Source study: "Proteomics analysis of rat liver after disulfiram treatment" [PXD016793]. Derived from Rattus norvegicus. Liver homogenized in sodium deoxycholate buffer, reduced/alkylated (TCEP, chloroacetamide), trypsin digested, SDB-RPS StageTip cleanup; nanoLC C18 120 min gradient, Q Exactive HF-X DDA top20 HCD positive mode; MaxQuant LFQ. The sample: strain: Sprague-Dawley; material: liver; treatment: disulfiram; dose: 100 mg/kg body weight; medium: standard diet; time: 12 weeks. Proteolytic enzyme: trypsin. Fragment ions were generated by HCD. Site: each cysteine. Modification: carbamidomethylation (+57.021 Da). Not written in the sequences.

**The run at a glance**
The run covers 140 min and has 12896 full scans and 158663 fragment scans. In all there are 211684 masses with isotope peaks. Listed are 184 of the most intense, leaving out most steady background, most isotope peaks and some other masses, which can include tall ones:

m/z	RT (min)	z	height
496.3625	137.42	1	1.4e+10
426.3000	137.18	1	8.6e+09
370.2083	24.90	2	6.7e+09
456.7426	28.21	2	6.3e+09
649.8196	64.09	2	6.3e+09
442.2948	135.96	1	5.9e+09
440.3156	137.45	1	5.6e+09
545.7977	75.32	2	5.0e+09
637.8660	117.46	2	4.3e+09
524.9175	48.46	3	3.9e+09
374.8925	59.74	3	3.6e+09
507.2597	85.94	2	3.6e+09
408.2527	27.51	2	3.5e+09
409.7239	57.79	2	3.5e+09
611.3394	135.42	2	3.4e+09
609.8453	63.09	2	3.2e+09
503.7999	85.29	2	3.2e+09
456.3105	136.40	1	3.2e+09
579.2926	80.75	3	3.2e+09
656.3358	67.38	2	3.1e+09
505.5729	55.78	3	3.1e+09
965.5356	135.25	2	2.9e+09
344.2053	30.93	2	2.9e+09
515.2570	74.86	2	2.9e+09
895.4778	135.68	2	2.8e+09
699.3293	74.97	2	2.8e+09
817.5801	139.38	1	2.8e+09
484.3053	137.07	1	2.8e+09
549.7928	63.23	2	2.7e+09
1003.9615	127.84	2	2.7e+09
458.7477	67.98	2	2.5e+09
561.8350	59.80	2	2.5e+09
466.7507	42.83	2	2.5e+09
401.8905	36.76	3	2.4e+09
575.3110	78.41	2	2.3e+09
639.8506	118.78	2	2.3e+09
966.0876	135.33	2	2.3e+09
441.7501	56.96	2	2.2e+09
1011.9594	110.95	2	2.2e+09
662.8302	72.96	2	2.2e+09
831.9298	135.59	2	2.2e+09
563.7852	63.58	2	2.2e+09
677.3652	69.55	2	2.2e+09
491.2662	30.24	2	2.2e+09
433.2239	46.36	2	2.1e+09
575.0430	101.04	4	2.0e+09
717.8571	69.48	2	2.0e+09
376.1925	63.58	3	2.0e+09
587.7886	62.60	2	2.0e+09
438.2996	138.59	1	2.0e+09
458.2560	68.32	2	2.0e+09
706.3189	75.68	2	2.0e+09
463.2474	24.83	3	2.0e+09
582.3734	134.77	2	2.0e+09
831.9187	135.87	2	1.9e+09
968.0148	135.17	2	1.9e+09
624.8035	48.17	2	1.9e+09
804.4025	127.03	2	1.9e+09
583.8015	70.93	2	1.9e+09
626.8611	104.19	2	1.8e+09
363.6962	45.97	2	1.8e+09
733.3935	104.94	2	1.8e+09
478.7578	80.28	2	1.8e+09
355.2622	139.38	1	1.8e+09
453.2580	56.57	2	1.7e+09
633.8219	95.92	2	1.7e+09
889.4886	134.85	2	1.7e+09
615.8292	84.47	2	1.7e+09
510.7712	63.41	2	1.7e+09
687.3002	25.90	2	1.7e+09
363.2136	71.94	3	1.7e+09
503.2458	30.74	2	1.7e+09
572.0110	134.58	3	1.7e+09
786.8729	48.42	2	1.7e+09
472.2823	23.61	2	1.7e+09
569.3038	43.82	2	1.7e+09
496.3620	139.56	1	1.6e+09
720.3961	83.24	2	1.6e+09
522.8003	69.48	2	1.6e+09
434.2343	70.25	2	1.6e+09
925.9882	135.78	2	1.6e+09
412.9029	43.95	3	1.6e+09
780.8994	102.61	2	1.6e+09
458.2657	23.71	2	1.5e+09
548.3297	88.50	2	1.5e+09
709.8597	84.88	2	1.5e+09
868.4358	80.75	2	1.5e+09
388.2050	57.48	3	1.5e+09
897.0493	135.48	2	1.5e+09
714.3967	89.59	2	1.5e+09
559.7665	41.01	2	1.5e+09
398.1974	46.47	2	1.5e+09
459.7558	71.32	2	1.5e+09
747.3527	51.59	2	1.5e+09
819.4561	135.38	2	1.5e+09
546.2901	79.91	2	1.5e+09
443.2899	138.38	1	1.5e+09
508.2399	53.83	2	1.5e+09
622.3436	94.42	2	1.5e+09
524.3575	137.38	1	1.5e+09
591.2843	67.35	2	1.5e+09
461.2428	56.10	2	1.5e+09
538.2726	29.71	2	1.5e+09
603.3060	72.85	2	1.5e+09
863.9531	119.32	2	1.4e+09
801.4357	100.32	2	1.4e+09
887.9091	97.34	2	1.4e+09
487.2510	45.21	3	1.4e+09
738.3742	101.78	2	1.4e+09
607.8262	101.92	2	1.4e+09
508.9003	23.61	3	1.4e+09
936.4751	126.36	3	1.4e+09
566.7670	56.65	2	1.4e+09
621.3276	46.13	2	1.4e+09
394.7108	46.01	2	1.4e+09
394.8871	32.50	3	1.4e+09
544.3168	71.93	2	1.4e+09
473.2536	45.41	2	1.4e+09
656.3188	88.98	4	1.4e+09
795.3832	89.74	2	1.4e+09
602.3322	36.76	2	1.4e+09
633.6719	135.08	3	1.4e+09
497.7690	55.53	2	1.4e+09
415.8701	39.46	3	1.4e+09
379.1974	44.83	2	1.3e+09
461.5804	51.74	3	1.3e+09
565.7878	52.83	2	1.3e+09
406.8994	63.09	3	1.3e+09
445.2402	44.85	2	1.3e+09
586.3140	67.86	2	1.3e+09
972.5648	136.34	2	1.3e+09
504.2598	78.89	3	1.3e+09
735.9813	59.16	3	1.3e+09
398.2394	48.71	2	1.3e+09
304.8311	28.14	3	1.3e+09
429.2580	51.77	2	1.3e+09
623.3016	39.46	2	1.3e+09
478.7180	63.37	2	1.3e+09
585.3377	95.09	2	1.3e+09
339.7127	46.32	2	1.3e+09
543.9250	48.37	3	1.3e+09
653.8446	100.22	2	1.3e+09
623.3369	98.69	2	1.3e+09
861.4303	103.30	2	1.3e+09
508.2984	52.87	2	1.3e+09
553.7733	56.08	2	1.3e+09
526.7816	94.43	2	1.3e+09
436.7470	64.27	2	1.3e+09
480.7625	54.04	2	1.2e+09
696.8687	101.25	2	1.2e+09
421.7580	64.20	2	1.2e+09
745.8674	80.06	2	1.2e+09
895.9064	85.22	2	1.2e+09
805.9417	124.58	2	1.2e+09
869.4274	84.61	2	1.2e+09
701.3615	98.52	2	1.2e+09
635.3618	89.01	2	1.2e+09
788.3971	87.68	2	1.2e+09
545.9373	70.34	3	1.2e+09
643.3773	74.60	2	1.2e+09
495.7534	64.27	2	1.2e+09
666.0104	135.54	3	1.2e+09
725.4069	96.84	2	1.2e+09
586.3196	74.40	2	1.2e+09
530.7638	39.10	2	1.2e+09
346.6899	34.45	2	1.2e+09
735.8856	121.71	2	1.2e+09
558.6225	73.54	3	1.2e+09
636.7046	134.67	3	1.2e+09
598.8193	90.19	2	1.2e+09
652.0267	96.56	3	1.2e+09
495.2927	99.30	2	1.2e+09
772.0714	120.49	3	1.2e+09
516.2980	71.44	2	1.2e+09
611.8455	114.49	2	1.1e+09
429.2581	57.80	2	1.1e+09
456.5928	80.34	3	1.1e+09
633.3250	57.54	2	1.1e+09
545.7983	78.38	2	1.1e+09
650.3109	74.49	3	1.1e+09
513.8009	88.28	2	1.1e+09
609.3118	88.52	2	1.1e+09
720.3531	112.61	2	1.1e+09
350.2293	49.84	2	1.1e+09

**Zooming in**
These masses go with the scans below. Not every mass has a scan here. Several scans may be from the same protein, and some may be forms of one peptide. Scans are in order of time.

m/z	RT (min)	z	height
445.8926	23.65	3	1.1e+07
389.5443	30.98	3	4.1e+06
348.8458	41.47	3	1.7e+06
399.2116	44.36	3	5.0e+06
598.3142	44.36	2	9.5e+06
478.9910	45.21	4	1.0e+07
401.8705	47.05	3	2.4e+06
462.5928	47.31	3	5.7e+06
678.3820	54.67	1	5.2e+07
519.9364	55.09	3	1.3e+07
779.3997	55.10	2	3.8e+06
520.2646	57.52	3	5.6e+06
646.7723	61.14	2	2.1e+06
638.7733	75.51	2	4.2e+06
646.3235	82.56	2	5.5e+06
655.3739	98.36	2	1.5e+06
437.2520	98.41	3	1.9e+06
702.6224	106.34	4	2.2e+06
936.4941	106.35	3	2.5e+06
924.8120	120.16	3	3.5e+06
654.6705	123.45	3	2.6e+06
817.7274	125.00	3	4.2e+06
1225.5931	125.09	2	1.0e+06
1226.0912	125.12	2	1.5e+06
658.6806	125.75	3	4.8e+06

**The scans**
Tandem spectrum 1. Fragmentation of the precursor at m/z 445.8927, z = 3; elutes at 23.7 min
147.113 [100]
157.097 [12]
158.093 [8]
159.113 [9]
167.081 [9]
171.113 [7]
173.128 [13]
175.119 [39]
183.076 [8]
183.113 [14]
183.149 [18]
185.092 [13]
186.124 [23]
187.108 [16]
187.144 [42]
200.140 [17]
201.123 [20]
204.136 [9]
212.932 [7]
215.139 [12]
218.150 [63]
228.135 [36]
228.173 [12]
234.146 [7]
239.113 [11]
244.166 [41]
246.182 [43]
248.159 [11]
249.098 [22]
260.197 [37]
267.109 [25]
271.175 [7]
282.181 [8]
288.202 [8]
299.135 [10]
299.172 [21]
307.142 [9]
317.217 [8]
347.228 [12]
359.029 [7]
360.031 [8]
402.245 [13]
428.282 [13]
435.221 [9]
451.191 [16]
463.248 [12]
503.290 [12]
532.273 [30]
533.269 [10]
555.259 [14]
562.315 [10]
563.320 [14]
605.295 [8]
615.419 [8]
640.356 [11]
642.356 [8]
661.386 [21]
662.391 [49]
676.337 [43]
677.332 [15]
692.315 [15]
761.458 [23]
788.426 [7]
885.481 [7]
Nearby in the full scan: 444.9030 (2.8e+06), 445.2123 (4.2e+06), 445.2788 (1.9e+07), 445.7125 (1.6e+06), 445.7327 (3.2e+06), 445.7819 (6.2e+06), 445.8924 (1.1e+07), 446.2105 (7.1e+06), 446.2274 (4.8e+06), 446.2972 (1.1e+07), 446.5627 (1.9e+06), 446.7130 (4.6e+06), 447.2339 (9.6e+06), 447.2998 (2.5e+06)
Putative peptide: (+42.01)-SHPSPAGKPSNSK
Conf.: almost certain, 99%
What each peak is: 147.113 [y1], 234.146 [y2], 239.113 [a2], 249.098 [b2-H2O], 267.109 [b2], 299.135 [int(PSN)], 435.221 [y4], 451.191 [b4], 532.273 [y5], 642.356 [y6-H2O], 788.426 [y8], 885.481 [y9]

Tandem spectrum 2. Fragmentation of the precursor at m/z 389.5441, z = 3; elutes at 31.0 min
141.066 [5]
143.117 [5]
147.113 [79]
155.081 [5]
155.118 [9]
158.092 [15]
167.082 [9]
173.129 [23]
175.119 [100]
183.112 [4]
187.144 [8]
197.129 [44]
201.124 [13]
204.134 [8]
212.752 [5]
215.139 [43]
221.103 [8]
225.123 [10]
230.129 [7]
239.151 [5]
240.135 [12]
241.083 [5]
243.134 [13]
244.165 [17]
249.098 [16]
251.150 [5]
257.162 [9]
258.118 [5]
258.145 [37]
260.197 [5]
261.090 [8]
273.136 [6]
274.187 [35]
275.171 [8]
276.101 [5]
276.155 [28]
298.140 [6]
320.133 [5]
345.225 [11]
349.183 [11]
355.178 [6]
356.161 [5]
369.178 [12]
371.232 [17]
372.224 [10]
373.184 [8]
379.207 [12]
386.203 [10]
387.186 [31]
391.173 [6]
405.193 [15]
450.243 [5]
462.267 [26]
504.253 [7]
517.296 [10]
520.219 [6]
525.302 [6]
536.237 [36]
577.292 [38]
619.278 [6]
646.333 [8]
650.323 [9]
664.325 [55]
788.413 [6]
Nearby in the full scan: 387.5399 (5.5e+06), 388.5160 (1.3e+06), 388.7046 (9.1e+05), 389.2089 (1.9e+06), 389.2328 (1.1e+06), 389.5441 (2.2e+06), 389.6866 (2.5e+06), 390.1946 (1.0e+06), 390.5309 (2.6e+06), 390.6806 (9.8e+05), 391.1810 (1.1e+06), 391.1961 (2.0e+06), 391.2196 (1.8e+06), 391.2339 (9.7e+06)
Putative peptide: LQHAAELEQK
Conf.: almost certain, 99%
What each peak is: 147.113 [y1], 225.123 [b2-NH3], 257.162 [y2-H2O], 258.145 [y2-NH3], 275.171 [y2], 379.207 [b3], 386.203 [y3-H2O], 387.186 [y3-NH3], 450.243 [b4], 504.253 [b5-NH3], 517.296 [y4], 646.333 [y5], 650.323 [b6], 788.413 [y7]

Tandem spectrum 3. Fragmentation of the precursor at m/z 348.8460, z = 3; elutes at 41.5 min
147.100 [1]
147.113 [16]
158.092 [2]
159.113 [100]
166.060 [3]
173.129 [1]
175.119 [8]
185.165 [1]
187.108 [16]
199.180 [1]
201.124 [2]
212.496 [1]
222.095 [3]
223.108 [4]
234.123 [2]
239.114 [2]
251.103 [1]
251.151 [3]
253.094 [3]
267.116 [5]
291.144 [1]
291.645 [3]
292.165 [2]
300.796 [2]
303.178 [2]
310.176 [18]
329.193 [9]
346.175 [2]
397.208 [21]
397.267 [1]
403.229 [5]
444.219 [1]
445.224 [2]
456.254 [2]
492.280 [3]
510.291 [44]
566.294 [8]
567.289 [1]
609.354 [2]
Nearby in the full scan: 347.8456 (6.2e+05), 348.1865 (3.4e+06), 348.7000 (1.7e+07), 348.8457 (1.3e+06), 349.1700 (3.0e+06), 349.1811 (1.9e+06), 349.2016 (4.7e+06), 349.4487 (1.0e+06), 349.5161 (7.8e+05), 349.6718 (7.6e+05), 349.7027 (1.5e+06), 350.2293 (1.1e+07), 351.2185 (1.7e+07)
Putative peptide: unknown

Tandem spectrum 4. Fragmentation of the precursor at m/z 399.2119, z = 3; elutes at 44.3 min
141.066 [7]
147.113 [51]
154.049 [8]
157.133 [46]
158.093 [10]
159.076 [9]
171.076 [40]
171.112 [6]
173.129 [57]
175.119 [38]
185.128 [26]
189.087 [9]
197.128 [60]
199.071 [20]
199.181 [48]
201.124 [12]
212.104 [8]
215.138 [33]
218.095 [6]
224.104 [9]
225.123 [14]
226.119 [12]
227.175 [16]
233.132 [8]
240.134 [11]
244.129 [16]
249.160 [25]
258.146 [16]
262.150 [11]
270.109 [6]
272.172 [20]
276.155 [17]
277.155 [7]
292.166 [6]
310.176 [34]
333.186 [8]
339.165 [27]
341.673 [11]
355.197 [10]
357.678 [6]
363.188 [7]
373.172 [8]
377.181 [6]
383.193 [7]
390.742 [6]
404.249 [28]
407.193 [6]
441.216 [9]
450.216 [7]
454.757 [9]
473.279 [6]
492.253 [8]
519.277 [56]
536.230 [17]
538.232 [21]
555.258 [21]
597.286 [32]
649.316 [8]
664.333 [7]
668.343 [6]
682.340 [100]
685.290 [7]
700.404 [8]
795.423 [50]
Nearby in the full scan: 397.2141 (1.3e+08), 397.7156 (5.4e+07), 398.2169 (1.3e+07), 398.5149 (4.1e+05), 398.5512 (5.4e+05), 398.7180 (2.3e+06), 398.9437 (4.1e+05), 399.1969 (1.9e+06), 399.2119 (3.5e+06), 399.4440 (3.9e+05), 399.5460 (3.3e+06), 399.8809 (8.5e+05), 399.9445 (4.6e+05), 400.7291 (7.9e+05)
Putative peptide: ESALLYDKEK
Conf.: almost certain, 99%
What each peak is: 147.113 [y1], 189.087 [a2], 199.071 [b2-H2O], 258.146 [y2-H2O], 270.109 [b3-H2O], 276.155 [y2], 341.673 [y5^2+], 373.172 [int(DKE)], 383.193 [b4-H2O], 404.249 [y3], 407.193 [int(YDK)], 454.757 [y7^2+], 519.277 [y4], 536.230 [int(YDKE)], 664.333 [y5-H2O], 682.340 [y5], 795.423 [y6]

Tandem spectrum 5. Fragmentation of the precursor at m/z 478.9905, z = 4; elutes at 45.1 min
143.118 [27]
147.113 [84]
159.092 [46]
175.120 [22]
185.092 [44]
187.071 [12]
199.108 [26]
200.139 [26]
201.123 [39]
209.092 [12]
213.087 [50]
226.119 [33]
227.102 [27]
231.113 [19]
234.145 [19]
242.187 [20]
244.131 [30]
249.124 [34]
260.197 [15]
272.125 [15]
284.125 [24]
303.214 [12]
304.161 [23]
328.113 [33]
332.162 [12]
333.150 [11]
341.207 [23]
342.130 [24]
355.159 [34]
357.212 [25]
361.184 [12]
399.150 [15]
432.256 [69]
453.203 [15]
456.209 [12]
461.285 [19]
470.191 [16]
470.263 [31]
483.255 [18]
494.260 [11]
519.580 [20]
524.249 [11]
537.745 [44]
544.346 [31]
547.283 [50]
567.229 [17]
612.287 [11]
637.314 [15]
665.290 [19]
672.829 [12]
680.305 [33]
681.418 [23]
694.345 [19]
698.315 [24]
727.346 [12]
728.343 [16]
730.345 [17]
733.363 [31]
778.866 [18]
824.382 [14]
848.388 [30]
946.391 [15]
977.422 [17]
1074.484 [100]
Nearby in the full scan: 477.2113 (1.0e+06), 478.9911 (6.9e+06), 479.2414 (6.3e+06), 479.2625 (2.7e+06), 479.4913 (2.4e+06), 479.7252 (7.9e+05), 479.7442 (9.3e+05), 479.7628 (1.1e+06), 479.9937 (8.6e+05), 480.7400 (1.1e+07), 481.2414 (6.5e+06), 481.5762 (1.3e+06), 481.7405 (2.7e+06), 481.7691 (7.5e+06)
Putative peptide: unassigned

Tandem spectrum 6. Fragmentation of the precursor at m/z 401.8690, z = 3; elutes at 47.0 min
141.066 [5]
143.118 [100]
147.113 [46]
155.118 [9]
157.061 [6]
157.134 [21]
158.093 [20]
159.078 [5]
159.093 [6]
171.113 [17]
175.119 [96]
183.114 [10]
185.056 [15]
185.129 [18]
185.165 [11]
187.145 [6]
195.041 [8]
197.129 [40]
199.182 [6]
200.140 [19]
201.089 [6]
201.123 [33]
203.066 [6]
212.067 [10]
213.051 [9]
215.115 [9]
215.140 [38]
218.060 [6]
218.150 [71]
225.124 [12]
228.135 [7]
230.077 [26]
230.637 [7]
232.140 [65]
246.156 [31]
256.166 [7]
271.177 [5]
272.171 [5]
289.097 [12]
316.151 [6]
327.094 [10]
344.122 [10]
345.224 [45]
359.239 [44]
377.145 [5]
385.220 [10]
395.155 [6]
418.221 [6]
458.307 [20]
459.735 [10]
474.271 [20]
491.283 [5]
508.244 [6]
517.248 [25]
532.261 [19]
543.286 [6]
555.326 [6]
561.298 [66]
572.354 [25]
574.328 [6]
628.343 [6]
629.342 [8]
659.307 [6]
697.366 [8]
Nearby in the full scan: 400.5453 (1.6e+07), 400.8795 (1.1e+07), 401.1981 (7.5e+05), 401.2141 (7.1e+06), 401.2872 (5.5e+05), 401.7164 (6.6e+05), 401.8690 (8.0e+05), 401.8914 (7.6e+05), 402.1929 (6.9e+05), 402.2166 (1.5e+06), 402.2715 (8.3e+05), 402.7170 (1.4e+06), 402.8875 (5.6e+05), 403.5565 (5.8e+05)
Putative peptide: unidentified

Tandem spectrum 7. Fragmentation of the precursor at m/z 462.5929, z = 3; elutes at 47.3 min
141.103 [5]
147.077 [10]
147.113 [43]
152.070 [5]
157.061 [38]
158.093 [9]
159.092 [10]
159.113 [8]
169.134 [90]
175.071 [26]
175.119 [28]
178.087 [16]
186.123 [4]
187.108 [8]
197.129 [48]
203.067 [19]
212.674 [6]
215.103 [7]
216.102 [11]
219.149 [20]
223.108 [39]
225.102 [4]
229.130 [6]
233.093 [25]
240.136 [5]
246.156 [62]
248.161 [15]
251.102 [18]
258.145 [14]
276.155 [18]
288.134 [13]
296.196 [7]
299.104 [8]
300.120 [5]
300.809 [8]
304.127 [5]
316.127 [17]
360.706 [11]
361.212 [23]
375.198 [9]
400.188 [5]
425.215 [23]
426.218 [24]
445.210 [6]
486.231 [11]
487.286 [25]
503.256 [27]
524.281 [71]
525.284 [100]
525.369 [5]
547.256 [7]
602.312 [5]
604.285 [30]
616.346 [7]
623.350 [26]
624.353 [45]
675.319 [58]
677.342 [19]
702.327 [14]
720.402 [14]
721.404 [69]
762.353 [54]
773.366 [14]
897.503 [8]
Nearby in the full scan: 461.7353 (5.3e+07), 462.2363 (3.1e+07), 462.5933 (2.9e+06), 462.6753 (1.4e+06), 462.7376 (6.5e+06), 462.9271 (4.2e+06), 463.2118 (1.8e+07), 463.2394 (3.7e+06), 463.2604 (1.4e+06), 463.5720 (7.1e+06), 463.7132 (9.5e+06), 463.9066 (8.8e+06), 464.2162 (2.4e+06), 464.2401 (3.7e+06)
Putative peptide: SSSVKPVVDPATAK
Conf.: highly likely, 90%
What each peak is: 147.077 [a2], 147.113 [y1], 157.061 [b2-H2O], 175.071 [b2], 187.108 [y4-NH3^2+], 487.286 [y5], 525.284 [b11-H2O^2+], 602.312 [y6], 897.503 [y9]
Further peaks fit a co-eluting peptide: SDPVVSYR/2 at m/z 461.74, with 175.119 [y1], 203.067 [b2], 300.120 [b3], 425.215 [y3], 524.281 [y4], 623.350 [y5], 720.402 [y6]

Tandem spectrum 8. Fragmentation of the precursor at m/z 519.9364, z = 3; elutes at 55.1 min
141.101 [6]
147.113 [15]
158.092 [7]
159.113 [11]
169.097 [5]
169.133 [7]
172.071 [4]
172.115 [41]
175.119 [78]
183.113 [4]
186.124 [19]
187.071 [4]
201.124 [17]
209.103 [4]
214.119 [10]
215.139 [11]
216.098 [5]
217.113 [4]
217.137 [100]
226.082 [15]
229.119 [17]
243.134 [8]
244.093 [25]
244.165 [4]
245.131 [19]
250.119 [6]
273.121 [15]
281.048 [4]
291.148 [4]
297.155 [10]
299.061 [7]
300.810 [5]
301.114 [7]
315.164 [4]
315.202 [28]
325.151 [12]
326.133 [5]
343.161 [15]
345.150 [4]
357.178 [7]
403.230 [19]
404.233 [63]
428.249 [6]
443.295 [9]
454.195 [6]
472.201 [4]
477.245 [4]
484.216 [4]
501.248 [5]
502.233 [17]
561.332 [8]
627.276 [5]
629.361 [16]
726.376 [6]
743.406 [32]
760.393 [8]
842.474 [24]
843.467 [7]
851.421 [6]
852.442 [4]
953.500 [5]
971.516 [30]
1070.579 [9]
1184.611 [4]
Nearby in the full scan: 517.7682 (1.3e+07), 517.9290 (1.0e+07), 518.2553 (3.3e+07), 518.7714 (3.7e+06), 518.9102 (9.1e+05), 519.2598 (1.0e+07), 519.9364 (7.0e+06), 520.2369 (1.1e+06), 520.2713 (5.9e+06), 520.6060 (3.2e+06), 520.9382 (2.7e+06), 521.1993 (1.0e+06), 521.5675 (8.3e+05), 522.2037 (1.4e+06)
Putative peptide: MLENVEVNGEKPAK
Conf.: almost certain, 99%
What each peak is: 147.113 [y1], 201.124 [y2-NH3], 217.137 [a2], 245.131 [b2], 297.155 [int(GEK-H2O)], 301.114 [int(NGE)], 315.164 [int(GEK)], 315.202 [y3], 325.151 [int(ENV-H2O)], 343.161 [int(ENV)], 357.178 [int(LEN)], 443.295 [y4], 472.201 [int(ENVE)], 629.361 [y6], 726.376 [y7-NH3], 743.406 [y7], 842.474 [y8], 953.500 [y9-H2O], 971.516 [y9], 1070.579 [y10], 1184.611 [y11]

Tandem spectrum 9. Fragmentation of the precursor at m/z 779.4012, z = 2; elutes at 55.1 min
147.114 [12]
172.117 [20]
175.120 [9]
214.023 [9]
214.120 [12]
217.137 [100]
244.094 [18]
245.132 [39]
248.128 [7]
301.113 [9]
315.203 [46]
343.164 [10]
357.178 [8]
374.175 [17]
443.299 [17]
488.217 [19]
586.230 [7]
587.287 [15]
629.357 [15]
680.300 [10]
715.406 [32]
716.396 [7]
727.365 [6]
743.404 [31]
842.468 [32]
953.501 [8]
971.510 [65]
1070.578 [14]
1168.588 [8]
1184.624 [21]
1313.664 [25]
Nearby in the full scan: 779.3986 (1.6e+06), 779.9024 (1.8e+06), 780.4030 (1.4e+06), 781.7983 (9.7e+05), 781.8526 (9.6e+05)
Same neutral mass as scan 8, at another charge and at about the same time. The peaks in common include that scan's y3, y4, y6, y7, y8, y9, y10 and y11.
Putative peptide: MLENVEVNGEKPAK
Conf.: almost certain, 99%
What each peak is: 147.114 [y1], 214.120 [int(NV)], 217.137 [a2], 244.094 [int(EN)], 245.132 [b2], 301.113 [int(NGE)], 315.203 [y3], 343.164 [int(ENV)], 357.178 [int(LEN)], 374.175 [b3], 443.299 [y4], 488.217 [b4], 587.287 [b5], 629.357 [y6], 743.404 [y7], 842.468 [y8], 953.501 [y9-H2O], 971.510 [y9], 1070.578 [y10], 1184.624 [y11], 1313.664 [y12]

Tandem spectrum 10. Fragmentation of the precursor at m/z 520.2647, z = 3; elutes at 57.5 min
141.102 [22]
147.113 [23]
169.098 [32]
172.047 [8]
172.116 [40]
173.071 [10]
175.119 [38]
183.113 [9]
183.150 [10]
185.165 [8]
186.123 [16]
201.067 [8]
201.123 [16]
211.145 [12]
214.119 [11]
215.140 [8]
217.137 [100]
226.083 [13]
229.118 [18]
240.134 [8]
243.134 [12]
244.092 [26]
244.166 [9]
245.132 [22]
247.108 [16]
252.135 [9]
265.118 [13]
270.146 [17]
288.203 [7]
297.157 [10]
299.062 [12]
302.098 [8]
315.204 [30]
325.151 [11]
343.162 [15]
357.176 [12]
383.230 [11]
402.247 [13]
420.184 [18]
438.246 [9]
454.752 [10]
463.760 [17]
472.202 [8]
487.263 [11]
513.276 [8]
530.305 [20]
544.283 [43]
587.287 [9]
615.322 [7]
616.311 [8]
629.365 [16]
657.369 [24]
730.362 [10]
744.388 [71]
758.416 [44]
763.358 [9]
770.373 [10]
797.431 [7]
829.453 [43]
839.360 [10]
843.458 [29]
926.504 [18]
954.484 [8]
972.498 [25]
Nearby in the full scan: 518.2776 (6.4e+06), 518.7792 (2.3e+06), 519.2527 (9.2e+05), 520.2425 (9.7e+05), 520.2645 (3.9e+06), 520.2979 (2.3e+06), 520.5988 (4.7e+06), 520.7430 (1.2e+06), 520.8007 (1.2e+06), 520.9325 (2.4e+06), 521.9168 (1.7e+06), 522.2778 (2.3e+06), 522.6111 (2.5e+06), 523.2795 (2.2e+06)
Relative to scan 9, this peptide measures about 0.98 Da heavier. The peaks in common include scan 9's b2, b5, y1, y3 and y6. Moved by the same mass: scan 9's y7 to 744.388, y8 to 843.458, y9 to 972.498.
Putative peptide: MLENVEVN(+0.98)GEKPAK
Conf.: almost certain, 99%
What each peak is: 147.113 [y1], 201.123 [y2-NH3], 217.137 [a2], 245.132 [b2], 302.098 [int(N(+0.98)GE)], 315.204 [y3], 325.151 [int(ENV-H2O)], 343.162 [int(ENV)], 357.176 [int(LEN)], 472.202 [int(ENVE)], 587.287 [b5], 629.365 [y6], 744.388 [y7], 843.458 [y8], 954.484 [y9-H2O], 972.498 [y9]

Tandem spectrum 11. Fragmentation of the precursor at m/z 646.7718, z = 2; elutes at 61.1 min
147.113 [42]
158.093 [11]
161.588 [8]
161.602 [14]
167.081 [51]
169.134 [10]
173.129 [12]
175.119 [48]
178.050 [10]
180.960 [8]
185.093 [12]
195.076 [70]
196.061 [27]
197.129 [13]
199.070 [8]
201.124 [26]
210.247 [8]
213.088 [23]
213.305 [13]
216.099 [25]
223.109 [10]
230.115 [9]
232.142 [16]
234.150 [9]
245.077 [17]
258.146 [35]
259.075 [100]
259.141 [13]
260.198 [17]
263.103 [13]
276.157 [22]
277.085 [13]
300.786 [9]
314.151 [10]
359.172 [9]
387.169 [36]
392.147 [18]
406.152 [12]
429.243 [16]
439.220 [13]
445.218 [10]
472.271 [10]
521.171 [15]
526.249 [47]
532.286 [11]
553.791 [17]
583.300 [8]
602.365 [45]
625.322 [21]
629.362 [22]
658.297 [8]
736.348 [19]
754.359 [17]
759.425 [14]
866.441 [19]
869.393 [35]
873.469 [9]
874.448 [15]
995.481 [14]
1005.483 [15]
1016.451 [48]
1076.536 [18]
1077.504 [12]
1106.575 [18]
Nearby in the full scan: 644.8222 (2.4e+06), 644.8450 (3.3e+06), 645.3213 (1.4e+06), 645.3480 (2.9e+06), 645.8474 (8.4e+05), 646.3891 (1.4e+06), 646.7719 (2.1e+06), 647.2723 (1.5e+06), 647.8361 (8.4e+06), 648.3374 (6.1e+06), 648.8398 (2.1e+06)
Putative peptide: EM(+15.99)FDEVSYEK
Conf.: almost certain, 99%
What each peak is: 147.113 [y1], 213.088 [b2-CH4SO], 258.146 [y2-H2O], 259.075 [b2-H2O], 276.157 [y2], 277.085 [b2], 392.147 [int(FDE)], 439.220 [y3], 521.171 [b4-H2O], 526.249 [y4], 625.322 [y5], 736.348 [y6-H2O], 754.359 [y6], 869.393 [y7], 1016.451 [y8]

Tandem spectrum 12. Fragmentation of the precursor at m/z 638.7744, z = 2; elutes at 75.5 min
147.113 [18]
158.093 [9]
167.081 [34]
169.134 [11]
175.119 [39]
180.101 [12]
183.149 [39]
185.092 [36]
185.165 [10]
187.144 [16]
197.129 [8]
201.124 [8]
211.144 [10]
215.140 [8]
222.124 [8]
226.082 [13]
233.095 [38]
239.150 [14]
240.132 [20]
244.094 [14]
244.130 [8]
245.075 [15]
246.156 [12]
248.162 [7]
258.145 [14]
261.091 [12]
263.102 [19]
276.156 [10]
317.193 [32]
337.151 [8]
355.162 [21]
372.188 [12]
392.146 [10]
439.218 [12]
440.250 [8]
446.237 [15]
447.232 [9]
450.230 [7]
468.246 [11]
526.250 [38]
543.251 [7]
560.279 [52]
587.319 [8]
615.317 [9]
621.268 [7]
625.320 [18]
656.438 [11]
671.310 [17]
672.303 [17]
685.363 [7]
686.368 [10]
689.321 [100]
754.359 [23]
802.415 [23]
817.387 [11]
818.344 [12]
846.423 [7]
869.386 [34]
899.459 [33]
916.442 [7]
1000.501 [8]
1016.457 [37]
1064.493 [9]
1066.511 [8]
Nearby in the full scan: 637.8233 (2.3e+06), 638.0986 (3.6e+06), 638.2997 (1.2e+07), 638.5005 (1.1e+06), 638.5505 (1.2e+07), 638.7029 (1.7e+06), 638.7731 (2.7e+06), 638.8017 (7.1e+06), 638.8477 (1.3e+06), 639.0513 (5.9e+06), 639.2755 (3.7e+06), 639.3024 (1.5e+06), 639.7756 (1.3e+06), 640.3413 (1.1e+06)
Against scan 11, this peptide measures about 15.99 Da lighter. Shared peaks include that scan's y1, y2, y3, y4, y5, y6, y7 and y8. Moved by the same mass: scan 11's b2 to 261.091.
Putative peptide: EMFDEVSYEK
Conf.: almost certain, 99%
What each peak is: 147.113 [y1], 233.095 [a2], 258.145 [y2-H2O], 261.091 [b2], 276.156 [y2], 392.146 [int(FDE)], 439.218 [y3], 526.250 [y4], 625.320 [y5], 754.359 [y6], 869.386 [y7], 1016.457 [y8]
Further peaks fit a co-eluting peptide: QKDIFAMDDKSENEPIENEAAR/4 at m/z 638.30, with 175.119 [y1], 246.156 [y2], 317.193 [y3], 372.188 [b3], 446.237 [y4], 560.279 [y5], 689.321 [y6], 899.459 [y8]

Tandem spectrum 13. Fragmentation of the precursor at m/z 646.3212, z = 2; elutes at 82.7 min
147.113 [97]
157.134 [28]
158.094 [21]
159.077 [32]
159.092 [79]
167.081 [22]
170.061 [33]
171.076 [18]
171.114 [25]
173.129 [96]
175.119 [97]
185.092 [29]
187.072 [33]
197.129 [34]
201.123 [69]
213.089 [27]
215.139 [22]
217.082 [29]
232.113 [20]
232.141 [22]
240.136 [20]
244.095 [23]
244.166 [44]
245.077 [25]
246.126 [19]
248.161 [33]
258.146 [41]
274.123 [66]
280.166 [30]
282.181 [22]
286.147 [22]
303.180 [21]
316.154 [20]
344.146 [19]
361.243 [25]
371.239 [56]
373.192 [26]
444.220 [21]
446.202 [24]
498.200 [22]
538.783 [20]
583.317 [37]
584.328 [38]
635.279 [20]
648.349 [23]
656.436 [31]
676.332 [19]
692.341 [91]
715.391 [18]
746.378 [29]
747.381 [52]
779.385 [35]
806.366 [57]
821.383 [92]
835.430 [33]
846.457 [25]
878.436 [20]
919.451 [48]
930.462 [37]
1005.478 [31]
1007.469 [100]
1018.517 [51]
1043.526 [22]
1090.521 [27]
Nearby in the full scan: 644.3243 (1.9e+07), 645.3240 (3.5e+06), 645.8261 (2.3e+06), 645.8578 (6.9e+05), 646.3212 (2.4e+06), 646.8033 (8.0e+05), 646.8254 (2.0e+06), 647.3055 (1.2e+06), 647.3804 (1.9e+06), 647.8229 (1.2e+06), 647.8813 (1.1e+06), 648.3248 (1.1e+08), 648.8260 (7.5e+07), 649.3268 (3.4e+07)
Putative peptide: LCVIAECGELK
Conf.: highly likely, 90%
What each peak is: 147.113 [y1], 246.126 [a2], 274.123 [b2], 373.192 [b3], 806.366 [y7], 919.451 [y8], 1018.517 [y9]

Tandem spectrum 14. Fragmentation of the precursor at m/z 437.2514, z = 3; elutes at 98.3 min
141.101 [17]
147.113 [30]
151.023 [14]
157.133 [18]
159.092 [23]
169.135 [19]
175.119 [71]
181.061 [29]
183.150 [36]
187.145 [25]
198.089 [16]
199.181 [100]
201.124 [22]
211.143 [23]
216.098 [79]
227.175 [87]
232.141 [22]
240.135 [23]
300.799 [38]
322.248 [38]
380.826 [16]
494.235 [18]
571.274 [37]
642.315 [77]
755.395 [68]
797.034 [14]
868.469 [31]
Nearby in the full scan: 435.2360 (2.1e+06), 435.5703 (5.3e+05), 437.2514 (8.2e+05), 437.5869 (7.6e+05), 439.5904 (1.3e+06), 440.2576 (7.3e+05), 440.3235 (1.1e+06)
Putative peptide: SQLLLLACVHR
Conf.: almost certain, 99%
What each peak is: 175.119 [y1], 198.089 [b2-H2O], 216.098 [b2], 571.274 [y4], 642.315 [y5], 755.395 [y6], 868.469 [y7]

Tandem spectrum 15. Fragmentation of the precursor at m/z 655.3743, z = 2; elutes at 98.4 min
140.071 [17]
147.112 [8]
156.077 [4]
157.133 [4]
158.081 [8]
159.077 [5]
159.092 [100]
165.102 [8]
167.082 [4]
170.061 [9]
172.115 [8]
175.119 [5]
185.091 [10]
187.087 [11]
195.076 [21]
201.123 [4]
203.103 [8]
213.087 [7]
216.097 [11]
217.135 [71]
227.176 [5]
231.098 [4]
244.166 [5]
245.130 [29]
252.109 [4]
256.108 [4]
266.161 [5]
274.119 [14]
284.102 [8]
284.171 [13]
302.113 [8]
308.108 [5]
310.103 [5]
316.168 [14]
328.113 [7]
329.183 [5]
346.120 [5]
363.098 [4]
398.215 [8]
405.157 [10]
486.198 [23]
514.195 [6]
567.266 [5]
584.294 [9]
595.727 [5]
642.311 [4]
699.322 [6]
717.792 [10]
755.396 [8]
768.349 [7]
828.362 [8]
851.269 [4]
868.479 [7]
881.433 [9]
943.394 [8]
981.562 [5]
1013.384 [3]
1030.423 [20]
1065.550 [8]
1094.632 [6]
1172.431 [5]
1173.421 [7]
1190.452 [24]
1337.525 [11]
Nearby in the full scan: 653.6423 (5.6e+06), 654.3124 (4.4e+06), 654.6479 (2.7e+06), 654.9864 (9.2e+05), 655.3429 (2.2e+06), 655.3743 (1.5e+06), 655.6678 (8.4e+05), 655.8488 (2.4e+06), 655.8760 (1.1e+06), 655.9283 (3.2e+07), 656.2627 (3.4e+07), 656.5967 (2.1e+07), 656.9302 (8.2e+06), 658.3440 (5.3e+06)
The same neutral mass as scan 14, at another charge and at about the same time. Shared peaks include scan 14's b2, y1, y5, y6 and y7.
Putative peptide: SQLLLLACVHR
Conf.: highly likely, 90%
What each peak is: 175.119 [y1], 216.097 [b2], 329.183 [b3], 642.311 [y5], 755.396 [y6], 868.479 [y7], 981.562 [y8]

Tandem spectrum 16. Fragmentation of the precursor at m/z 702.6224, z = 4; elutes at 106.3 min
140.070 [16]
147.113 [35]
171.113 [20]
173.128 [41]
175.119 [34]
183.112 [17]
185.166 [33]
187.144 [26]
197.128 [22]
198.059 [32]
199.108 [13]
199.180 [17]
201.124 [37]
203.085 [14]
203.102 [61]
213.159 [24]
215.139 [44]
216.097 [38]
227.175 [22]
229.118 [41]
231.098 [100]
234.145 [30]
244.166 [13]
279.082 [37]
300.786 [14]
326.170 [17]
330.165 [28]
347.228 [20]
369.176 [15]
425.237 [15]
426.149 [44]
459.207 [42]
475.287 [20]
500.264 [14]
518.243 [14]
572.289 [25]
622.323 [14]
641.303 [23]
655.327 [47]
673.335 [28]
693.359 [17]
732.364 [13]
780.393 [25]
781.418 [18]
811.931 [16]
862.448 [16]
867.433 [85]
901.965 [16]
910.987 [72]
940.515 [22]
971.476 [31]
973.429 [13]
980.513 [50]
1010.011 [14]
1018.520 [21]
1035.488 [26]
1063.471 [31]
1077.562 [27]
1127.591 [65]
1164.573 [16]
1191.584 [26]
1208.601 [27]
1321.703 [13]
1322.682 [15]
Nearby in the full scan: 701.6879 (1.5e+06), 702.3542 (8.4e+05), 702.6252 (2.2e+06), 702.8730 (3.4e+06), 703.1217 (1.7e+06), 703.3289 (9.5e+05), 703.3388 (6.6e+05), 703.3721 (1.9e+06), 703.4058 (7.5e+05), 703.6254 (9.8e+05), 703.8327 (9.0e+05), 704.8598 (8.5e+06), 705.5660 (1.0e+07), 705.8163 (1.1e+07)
Putative peptide: TEVEITVSQPTSTIIMHSHQLQISK
Conf.: almost certain, 99%
What each peak is: 147.113 [y1], 203.102 [a2], 231.098 [b2], 234.145 [y2], 330.165 [b3], 347.228 [y3], 459.207 [b4], 475.287 [y4], 572.289 [b5], 655.327 [b6-H2O], 673.335 [b6], 811.931 [y14^2+], 862.448 [y15^2+], 910.987 [y16^2+], 940.515 [y8], 1010.011 [y18-NH3^2+], 1018.520 [y18^2+], 1077.562 [y9], 1191.584 [y10-NH3], 1208.601 [y10], 1321.703 [y11], 1322.682 [b24-NH3^2+]
Further peaks fit a co-eluting peptide: M(+15.99)MFLSSATAFQR/2 at m/z 703.33, with 175.119 [y1], 279.082 [b2], 426.149 [b3], 780.393 [y7], 867.433 [y8], 980.513 [y9]

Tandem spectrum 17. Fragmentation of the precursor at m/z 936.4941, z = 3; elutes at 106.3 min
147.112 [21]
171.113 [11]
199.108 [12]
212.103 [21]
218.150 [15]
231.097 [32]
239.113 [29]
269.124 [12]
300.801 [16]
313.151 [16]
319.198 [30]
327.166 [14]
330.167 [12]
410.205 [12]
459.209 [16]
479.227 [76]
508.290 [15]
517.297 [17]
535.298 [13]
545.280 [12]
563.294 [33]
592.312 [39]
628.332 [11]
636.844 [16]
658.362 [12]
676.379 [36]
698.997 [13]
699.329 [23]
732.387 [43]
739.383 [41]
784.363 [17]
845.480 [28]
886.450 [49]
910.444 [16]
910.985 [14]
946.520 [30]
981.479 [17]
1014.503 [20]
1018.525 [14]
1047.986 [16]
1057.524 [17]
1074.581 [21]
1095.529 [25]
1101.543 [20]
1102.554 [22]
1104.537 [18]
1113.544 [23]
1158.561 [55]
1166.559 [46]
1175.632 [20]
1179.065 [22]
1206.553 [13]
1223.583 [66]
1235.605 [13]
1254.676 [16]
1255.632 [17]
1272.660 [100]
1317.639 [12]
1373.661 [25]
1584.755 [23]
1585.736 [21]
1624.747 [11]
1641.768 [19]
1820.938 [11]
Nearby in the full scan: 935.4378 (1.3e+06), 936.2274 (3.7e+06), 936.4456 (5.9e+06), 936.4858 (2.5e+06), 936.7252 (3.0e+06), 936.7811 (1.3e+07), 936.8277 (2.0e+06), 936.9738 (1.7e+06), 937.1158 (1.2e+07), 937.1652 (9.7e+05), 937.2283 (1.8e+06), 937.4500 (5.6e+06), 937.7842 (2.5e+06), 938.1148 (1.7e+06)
Same neutral mass as scan 16, at another charge and at about the same time. Shared peaks include scan 16's b2, b3, b4, y1, y16^2+ and y18^2+.
Putative peptide: TEVEITVSQPTSTIIMHSHQLQISK
Conf.: highly likely, 90%
What each peak is: 147.112 [y1], 231.097 [b2], 330.167 [b3], 459.209 [b4], 910.985 [y16^2+], 1018.525 [y18^2+], 1101.543 [b20-H2O^2+], 1158.561 [b21-NH3^2+], 1373.661 [b13], 1820.938 [y16]
Further peaks fit a co-eluting peptide: VISHAISEHVEDAGVHSGDATLMLPTQTISQGAIEK/4 at m/z 936.23, with 508.290 [b5], 517.297 [y5], 732.387 [y7], 946.520 [y9], 1074.581 [y10], 1317.639 [b12]

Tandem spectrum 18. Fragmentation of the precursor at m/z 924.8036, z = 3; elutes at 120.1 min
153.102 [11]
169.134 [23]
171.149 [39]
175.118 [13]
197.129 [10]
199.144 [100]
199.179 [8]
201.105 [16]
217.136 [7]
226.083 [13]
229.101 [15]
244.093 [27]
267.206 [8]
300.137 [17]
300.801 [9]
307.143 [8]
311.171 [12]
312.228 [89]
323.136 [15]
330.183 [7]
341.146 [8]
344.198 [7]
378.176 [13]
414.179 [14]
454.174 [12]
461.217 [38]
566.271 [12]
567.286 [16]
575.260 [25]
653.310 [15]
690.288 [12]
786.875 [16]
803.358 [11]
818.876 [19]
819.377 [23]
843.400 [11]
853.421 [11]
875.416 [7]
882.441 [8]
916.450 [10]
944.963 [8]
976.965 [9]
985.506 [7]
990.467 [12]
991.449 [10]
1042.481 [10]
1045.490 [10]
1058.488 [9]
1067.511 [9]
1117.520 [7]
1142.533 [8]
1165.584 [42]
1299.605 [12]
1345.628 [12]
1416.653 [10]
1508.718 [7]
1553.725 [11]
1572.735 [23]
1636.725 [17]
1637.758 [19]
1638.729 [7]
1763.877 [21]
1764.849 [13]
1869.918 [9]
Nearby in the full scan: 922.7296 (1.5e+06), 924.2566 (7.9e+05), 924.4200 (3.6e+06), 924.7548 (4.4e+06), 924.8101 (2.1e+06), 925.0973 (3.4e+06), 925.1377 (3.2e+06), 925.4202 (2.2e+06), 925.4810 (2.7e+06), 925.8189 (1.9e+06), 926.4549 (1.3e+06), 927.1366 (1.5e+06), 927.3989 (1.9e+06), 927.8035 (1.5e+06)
Putative peptide: VVLMPVNAGQPLHASNVELLDNPGCK
Conf.: highly likely, 90%
What each peak is: 169.134 [int(PV-CO)], 171.149 [a2], 197.129 [int(PV)], 199.144 [b2], 201.105 [int(MP-CO)], 229.101 [int(MP)], 307.143 [y2], 311.171 [int(PVN)], 312.228 [b3], 344.198 [int(VLM)], 461.217 [y4], 567.286 [int(PVNAGQ)], 575.260 [y5], 690.288 [y6], 803.358 [y7], 882.441 [y16^2+], 916.450 [y8], 1045.490 [y9], 1067.511 [y20^2+], 1165.584 [y22^2+], 1345.628 [y12], 1553.725 [y14], 1763.877 [y16]

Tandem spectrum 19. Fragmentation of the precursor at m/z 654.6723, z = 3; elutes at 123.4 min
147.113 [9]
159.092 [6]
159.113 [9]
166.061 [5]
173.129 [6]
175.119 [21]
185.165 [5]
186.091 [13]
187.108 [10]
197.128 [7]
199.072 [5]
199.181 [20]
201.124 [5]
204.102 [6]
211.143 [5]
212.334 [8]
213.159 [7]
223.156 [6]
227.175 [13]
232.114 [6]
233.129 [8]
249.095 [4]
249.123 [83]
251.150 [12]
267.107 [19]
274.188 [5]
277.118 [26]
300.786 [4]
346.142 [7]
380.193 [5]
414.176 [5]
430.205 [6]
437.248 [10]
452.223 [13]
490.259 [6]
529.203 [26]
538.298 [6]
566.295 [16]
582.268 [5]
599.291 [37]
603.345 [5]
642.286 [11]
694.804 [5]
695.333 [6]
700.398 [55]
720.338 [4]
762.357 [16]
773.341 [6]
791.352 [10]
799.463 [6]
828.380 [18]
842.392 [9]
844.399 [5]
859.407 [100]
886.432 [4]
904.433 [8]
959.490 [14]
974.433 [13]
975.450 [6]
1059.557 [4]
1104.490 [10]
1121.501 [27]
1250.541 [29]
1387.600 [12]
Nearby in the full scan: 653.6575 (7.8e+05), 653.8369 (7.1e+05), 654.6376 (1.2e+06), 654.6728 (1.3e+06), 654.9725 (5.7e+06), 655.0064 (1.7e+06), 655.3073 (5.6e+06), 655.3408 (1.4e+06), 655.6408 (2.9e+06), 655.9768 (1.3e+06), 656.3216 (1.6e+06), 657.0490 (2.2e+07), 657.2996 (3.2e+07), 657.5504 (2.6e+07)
Putative peptide: EDKEAFAIVCVPLSEVR
Conf.: almost certain, 99%
What each peak is: 175.119 [y1], 274.188 [y2], 490.259 [y4], 582.268 [b10^2+], 603.345 [y5], 700.398 [y6], 773.341 [b7-H2O], 791.352 [b7], 799.463 [y7], 886.432 [b8-H2O], 904.433 [b8], 959.490 [y8]
Further peaks fit a co-eluting peptide: FESVIHEFDPYFNYR/3 at m/z 654.97, with 277.118 [b2], 452.223 [y3], 599.291 [y4], 762.357 [y5], 859.407 [y6], 974.433 [y7], 1104.490 [b9], 1121.501 [y8], 1250.541 [y9], 1387.600 [y10]

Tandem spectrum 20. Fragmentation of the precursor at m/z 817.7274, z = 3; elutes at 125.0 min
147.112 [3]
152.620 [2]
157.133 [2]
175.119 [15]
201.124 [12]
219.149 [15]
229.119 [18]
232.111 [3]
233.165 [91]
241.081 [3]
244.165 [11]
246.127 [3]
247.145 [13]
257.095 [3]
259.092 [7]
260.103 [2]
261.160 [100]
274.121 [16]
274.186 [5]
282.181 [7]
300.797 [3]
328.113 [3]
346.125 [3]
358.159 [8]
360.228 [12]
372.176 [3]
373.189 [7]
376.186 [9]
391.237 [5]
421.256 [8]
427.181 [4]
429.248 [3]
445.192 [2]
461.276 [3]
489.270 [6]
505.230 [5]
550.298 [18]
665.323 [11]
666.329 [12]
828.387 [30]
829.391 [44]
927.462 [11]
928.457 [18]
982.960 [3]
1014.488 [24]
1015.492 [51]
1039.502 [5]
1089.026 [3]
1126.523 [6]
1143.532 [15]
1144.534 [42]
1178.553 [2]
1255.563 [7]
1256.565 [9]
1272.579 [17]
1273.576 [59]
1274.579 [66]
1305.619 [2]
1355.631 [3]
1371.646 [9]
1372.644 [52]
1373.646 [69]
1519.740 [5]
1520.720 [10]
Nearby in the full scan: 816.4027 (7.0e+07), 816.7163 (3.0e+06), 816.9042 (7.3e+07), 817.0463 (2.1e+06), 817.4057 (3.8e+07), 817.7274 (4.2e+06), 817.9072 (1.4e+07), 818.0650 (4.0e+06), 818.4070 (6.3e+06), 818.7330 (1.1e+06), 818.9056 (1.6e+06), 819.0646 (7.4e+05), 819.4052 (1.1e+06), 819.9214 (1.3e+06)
Putative peptide: LCVIAECGELKEGDEWGIFPK at M+1
Conf.: less likely, 35%
What each peak is: 147.112 [y1], 244.165 [y2], 246.127 [a2], 274.121 [b2], 373.189 [b3], 391.237 [y3], 828.387 [b7-H2O], 829.391 [b7-H2O iso1], 982.960 [y17^2+], 1039.502 [y18^2+], 1089.026 [y19^2+], 1143.532 [b20-H2O^2+]

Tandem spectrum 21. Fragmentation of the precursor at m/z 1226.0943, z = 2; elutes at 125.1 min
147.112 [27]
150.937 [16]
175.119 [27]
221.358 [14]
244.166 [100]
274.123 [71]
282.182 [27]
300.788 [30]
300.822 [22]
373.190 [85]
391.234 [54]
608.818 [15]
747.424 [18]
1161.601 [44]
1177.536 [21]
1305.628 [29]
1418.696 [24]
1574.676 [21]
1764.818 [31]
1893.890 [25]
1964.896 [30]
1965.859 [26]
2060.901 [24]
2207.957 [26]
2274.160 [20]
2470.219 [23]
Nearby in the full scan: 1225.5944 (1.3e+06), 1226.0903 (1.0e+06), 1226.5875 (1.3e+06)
Putative peptide: LCVIAECGELKEGDEWGIFPK at M+1
Conf.: almost certain, 99%
What each peak is: 147.112 [y1], 244.166 [y2], 274.123 [b2], 373.190 [b3], 391.234 [y3], 747.424 [y6], 1177.536 [y10], 1305.628 [y11], 1764.818 [y15], 1893.890 [y16], 1964.896 [y17]

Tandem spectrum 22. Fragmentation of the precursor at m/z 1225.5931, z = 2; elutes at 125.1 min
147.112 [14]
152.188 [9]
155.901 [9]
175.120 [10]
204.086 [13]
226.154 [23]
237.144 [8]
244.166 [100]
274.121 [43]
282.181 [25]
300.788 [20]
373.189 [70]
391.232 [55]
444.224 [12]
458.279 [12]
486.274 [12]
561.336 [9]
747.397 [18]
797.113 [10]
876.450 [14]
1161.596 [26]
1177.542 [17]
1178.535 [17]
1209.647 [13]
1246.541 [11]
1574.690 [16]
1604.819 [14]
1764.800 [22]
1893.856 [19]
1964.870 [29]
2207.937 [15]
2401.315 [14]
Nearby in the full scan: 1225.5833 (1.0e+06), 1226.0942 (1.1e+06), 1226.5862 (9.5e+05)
Relative to scan 13, the neutral mass is about 1158.54 Da heavier. The peaks in common include scan 13's b2, b3 and y1. Shifted by that mass: that scan's y7 to 1964.870 (y17 here).
Putative peptide: LCVIAECGELKEGDEWGIFPK
Conf.: almost certain, 99%
What each peak is: 147.112 [y1], 226.154 [y2-H2O], 244.166 [y2], 274.121 [b2], 373.189 [b3], 391.232 [y3], 444.224 [int(CVIA)], 458.279 [a4], 486.274 [b4], 561.336 [y5], 876.450 [y7], 1177.542 [y10], 1574.690 [b14], 1604.819 [y14], 1764.800 [y15], 1893.856 [y16], 1964.870 [y17]

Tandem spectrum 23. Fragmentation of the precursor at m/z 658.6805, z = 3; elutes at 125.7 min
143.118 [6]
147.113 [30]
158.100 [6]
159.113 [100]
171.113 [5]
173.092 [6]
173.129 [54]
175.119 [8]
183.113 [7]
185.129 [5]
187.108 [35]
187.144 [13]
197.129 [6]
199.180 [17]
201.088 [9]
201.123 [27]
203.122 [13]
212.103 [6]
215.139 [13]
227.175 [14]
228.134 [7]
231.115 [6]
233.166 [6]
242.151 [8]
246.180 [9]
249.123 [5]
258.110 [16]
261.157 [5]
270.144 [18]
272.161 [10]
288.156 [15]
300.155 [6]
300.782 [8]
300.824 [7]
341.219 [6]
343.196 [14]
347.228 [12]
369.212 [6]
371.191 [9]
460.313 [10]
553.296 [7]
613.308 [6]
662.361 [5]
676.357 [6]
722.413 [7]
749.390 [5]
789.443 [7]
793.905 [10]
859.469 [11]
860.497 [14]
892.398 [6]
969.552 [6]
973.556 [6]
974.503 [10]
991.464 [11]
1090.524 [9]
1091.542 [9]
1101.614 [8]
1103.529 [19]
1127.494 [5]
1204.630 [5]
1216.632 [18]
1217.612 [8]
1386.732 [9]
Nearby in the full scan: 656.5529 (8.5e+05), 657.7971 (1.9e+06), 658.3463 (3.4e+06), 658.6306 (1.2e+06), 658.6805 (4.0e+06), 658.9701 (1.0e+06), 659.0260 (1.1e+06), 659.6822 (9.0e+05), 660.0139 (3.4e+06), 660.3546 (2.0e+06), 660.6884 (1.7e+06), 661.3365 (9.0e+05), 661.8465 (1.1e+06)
Putative peptide: SVTVAEGLIEDHFDITVK at M+1
Conf.: almost certain, 99%
What each peak is: 143.118 [int(VA-CO)], 147.113 [y1], 159.113 [a2], 171.113 [int(VA)], 173.092 [int(AE-CO)], 173.129 [int(VT-CO)], 183.113 [int(VT-H2O)], 187.108 [b2], 187.144 [int(IT-CO)], 197.129 [int(IT-H2O)], 199.180 [int(LI-CO)], 201.088 [int(AE)], 201.123 [int(VT)], 215.139 [int(IT)], 227.175 [int(LI)], 246.180 [y2], 258.110 [int(AEG)], 270.144 [b3-H2O], 272.161 [int(TVA)], 288.156 [b3], 300.155 [int(VAE)], 347.228 [y3], 369.212 [b4-H2O], 371.191 [int(AEGL)], 460.313 [y4], 722.413 [y6], 749.390 [y13-H2O^2+], 793.905 [y14^2+], 859.469 [y7], 974.503 [y8], 1103.529 [y9], 1216.632 [y10], 1386.732 [y12]

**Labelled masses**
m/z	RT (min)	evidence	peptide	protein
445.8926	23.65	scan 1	(+42.01)-SHPSPAGKPSNSK	Ppid
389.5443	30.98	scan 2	LQHAAELEQK	Itpr2
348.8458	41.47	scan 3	unlabelled	-
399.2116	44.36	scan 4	ESALLYDKEK	Erap1
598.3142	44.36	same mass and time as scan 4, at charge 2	ESALLYDKEK	Erap1
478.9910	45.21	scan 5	unlabelled	-
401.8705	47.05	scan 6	unlabelled	-
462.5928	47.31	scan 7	SSSVKPVVDPATAK	Ciapin1
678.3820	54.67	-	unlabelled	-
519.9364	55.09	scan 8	MLENVEVNGEKPAK	Ppid
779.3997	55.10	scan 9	MLENVEVNGEKPAK	Ppid
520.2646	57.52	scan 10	MLENVEVN(+0.98)GEKPAK	Ppid
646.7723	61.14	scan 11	EM(+15.99)FDEVSYEK	Erap1
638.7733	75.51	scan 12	EMFDEVSYEK	Erap1
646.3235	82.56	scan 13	LCVIAECGELK	Ppid
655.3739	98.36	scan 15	SQLLLLACVHR	Erap1
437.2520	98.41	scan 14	SQLLLLACVHR	Erap1
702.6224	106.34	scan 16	TEVEITVSQPTSTIIMHSHQLQISK	Erap1
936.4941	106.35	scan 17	TEVEITVSQPTSTIIMHSHQLQISK	Erap1
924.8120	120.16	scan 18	VVLMPVNAGQPLHASNVELLDNPGCK	Itpr2
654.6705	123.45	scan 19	EDKEAFAIVCVPLSEVR	Itpr2
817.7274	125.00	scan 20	LCVIAECGELKEGDEWGIFPK at M+1 (only a guess)	Ppid, if the peptide is right
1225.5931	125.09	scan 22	LCVIAECGELKEGDEWGIFPK	Ppid
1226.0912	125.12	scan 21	LCVIAECGELKEGDEWGIFPK at M+1	Ppid
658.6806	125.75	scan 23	SVTVAEGLIEDHFDITVK at M+1	Erap1

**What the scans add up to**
- Scans 1, 8, 9, 10, 13, 21 and 22: 4 peptides of Peptidyl-prolyl cis-trans isomerase D (Ppid, Q6DGG0). These scans cover residues 2-14 and 161-195 of its 370 residues. Scan 20 may belong here too.
- Scans 2, 18 and 19: 3 peptides of Inositol 1,4,5-trisphosphate-gated calcium channel ITPR2 (Itpr2, P29995). These scans cover residues 92-101, 182-207 and 424-440 of its 2701 residues.
- Scans 4, 11, 12, 14, 15, 16, 17 and 23: 5 peptides of Endoplasmic reticulum aminopeptidase 1 (Erap1, Q9JJ22). These scans cover residues 69-93, 213-230, 318-327, 420-429 and 718-728 of its 930 residues.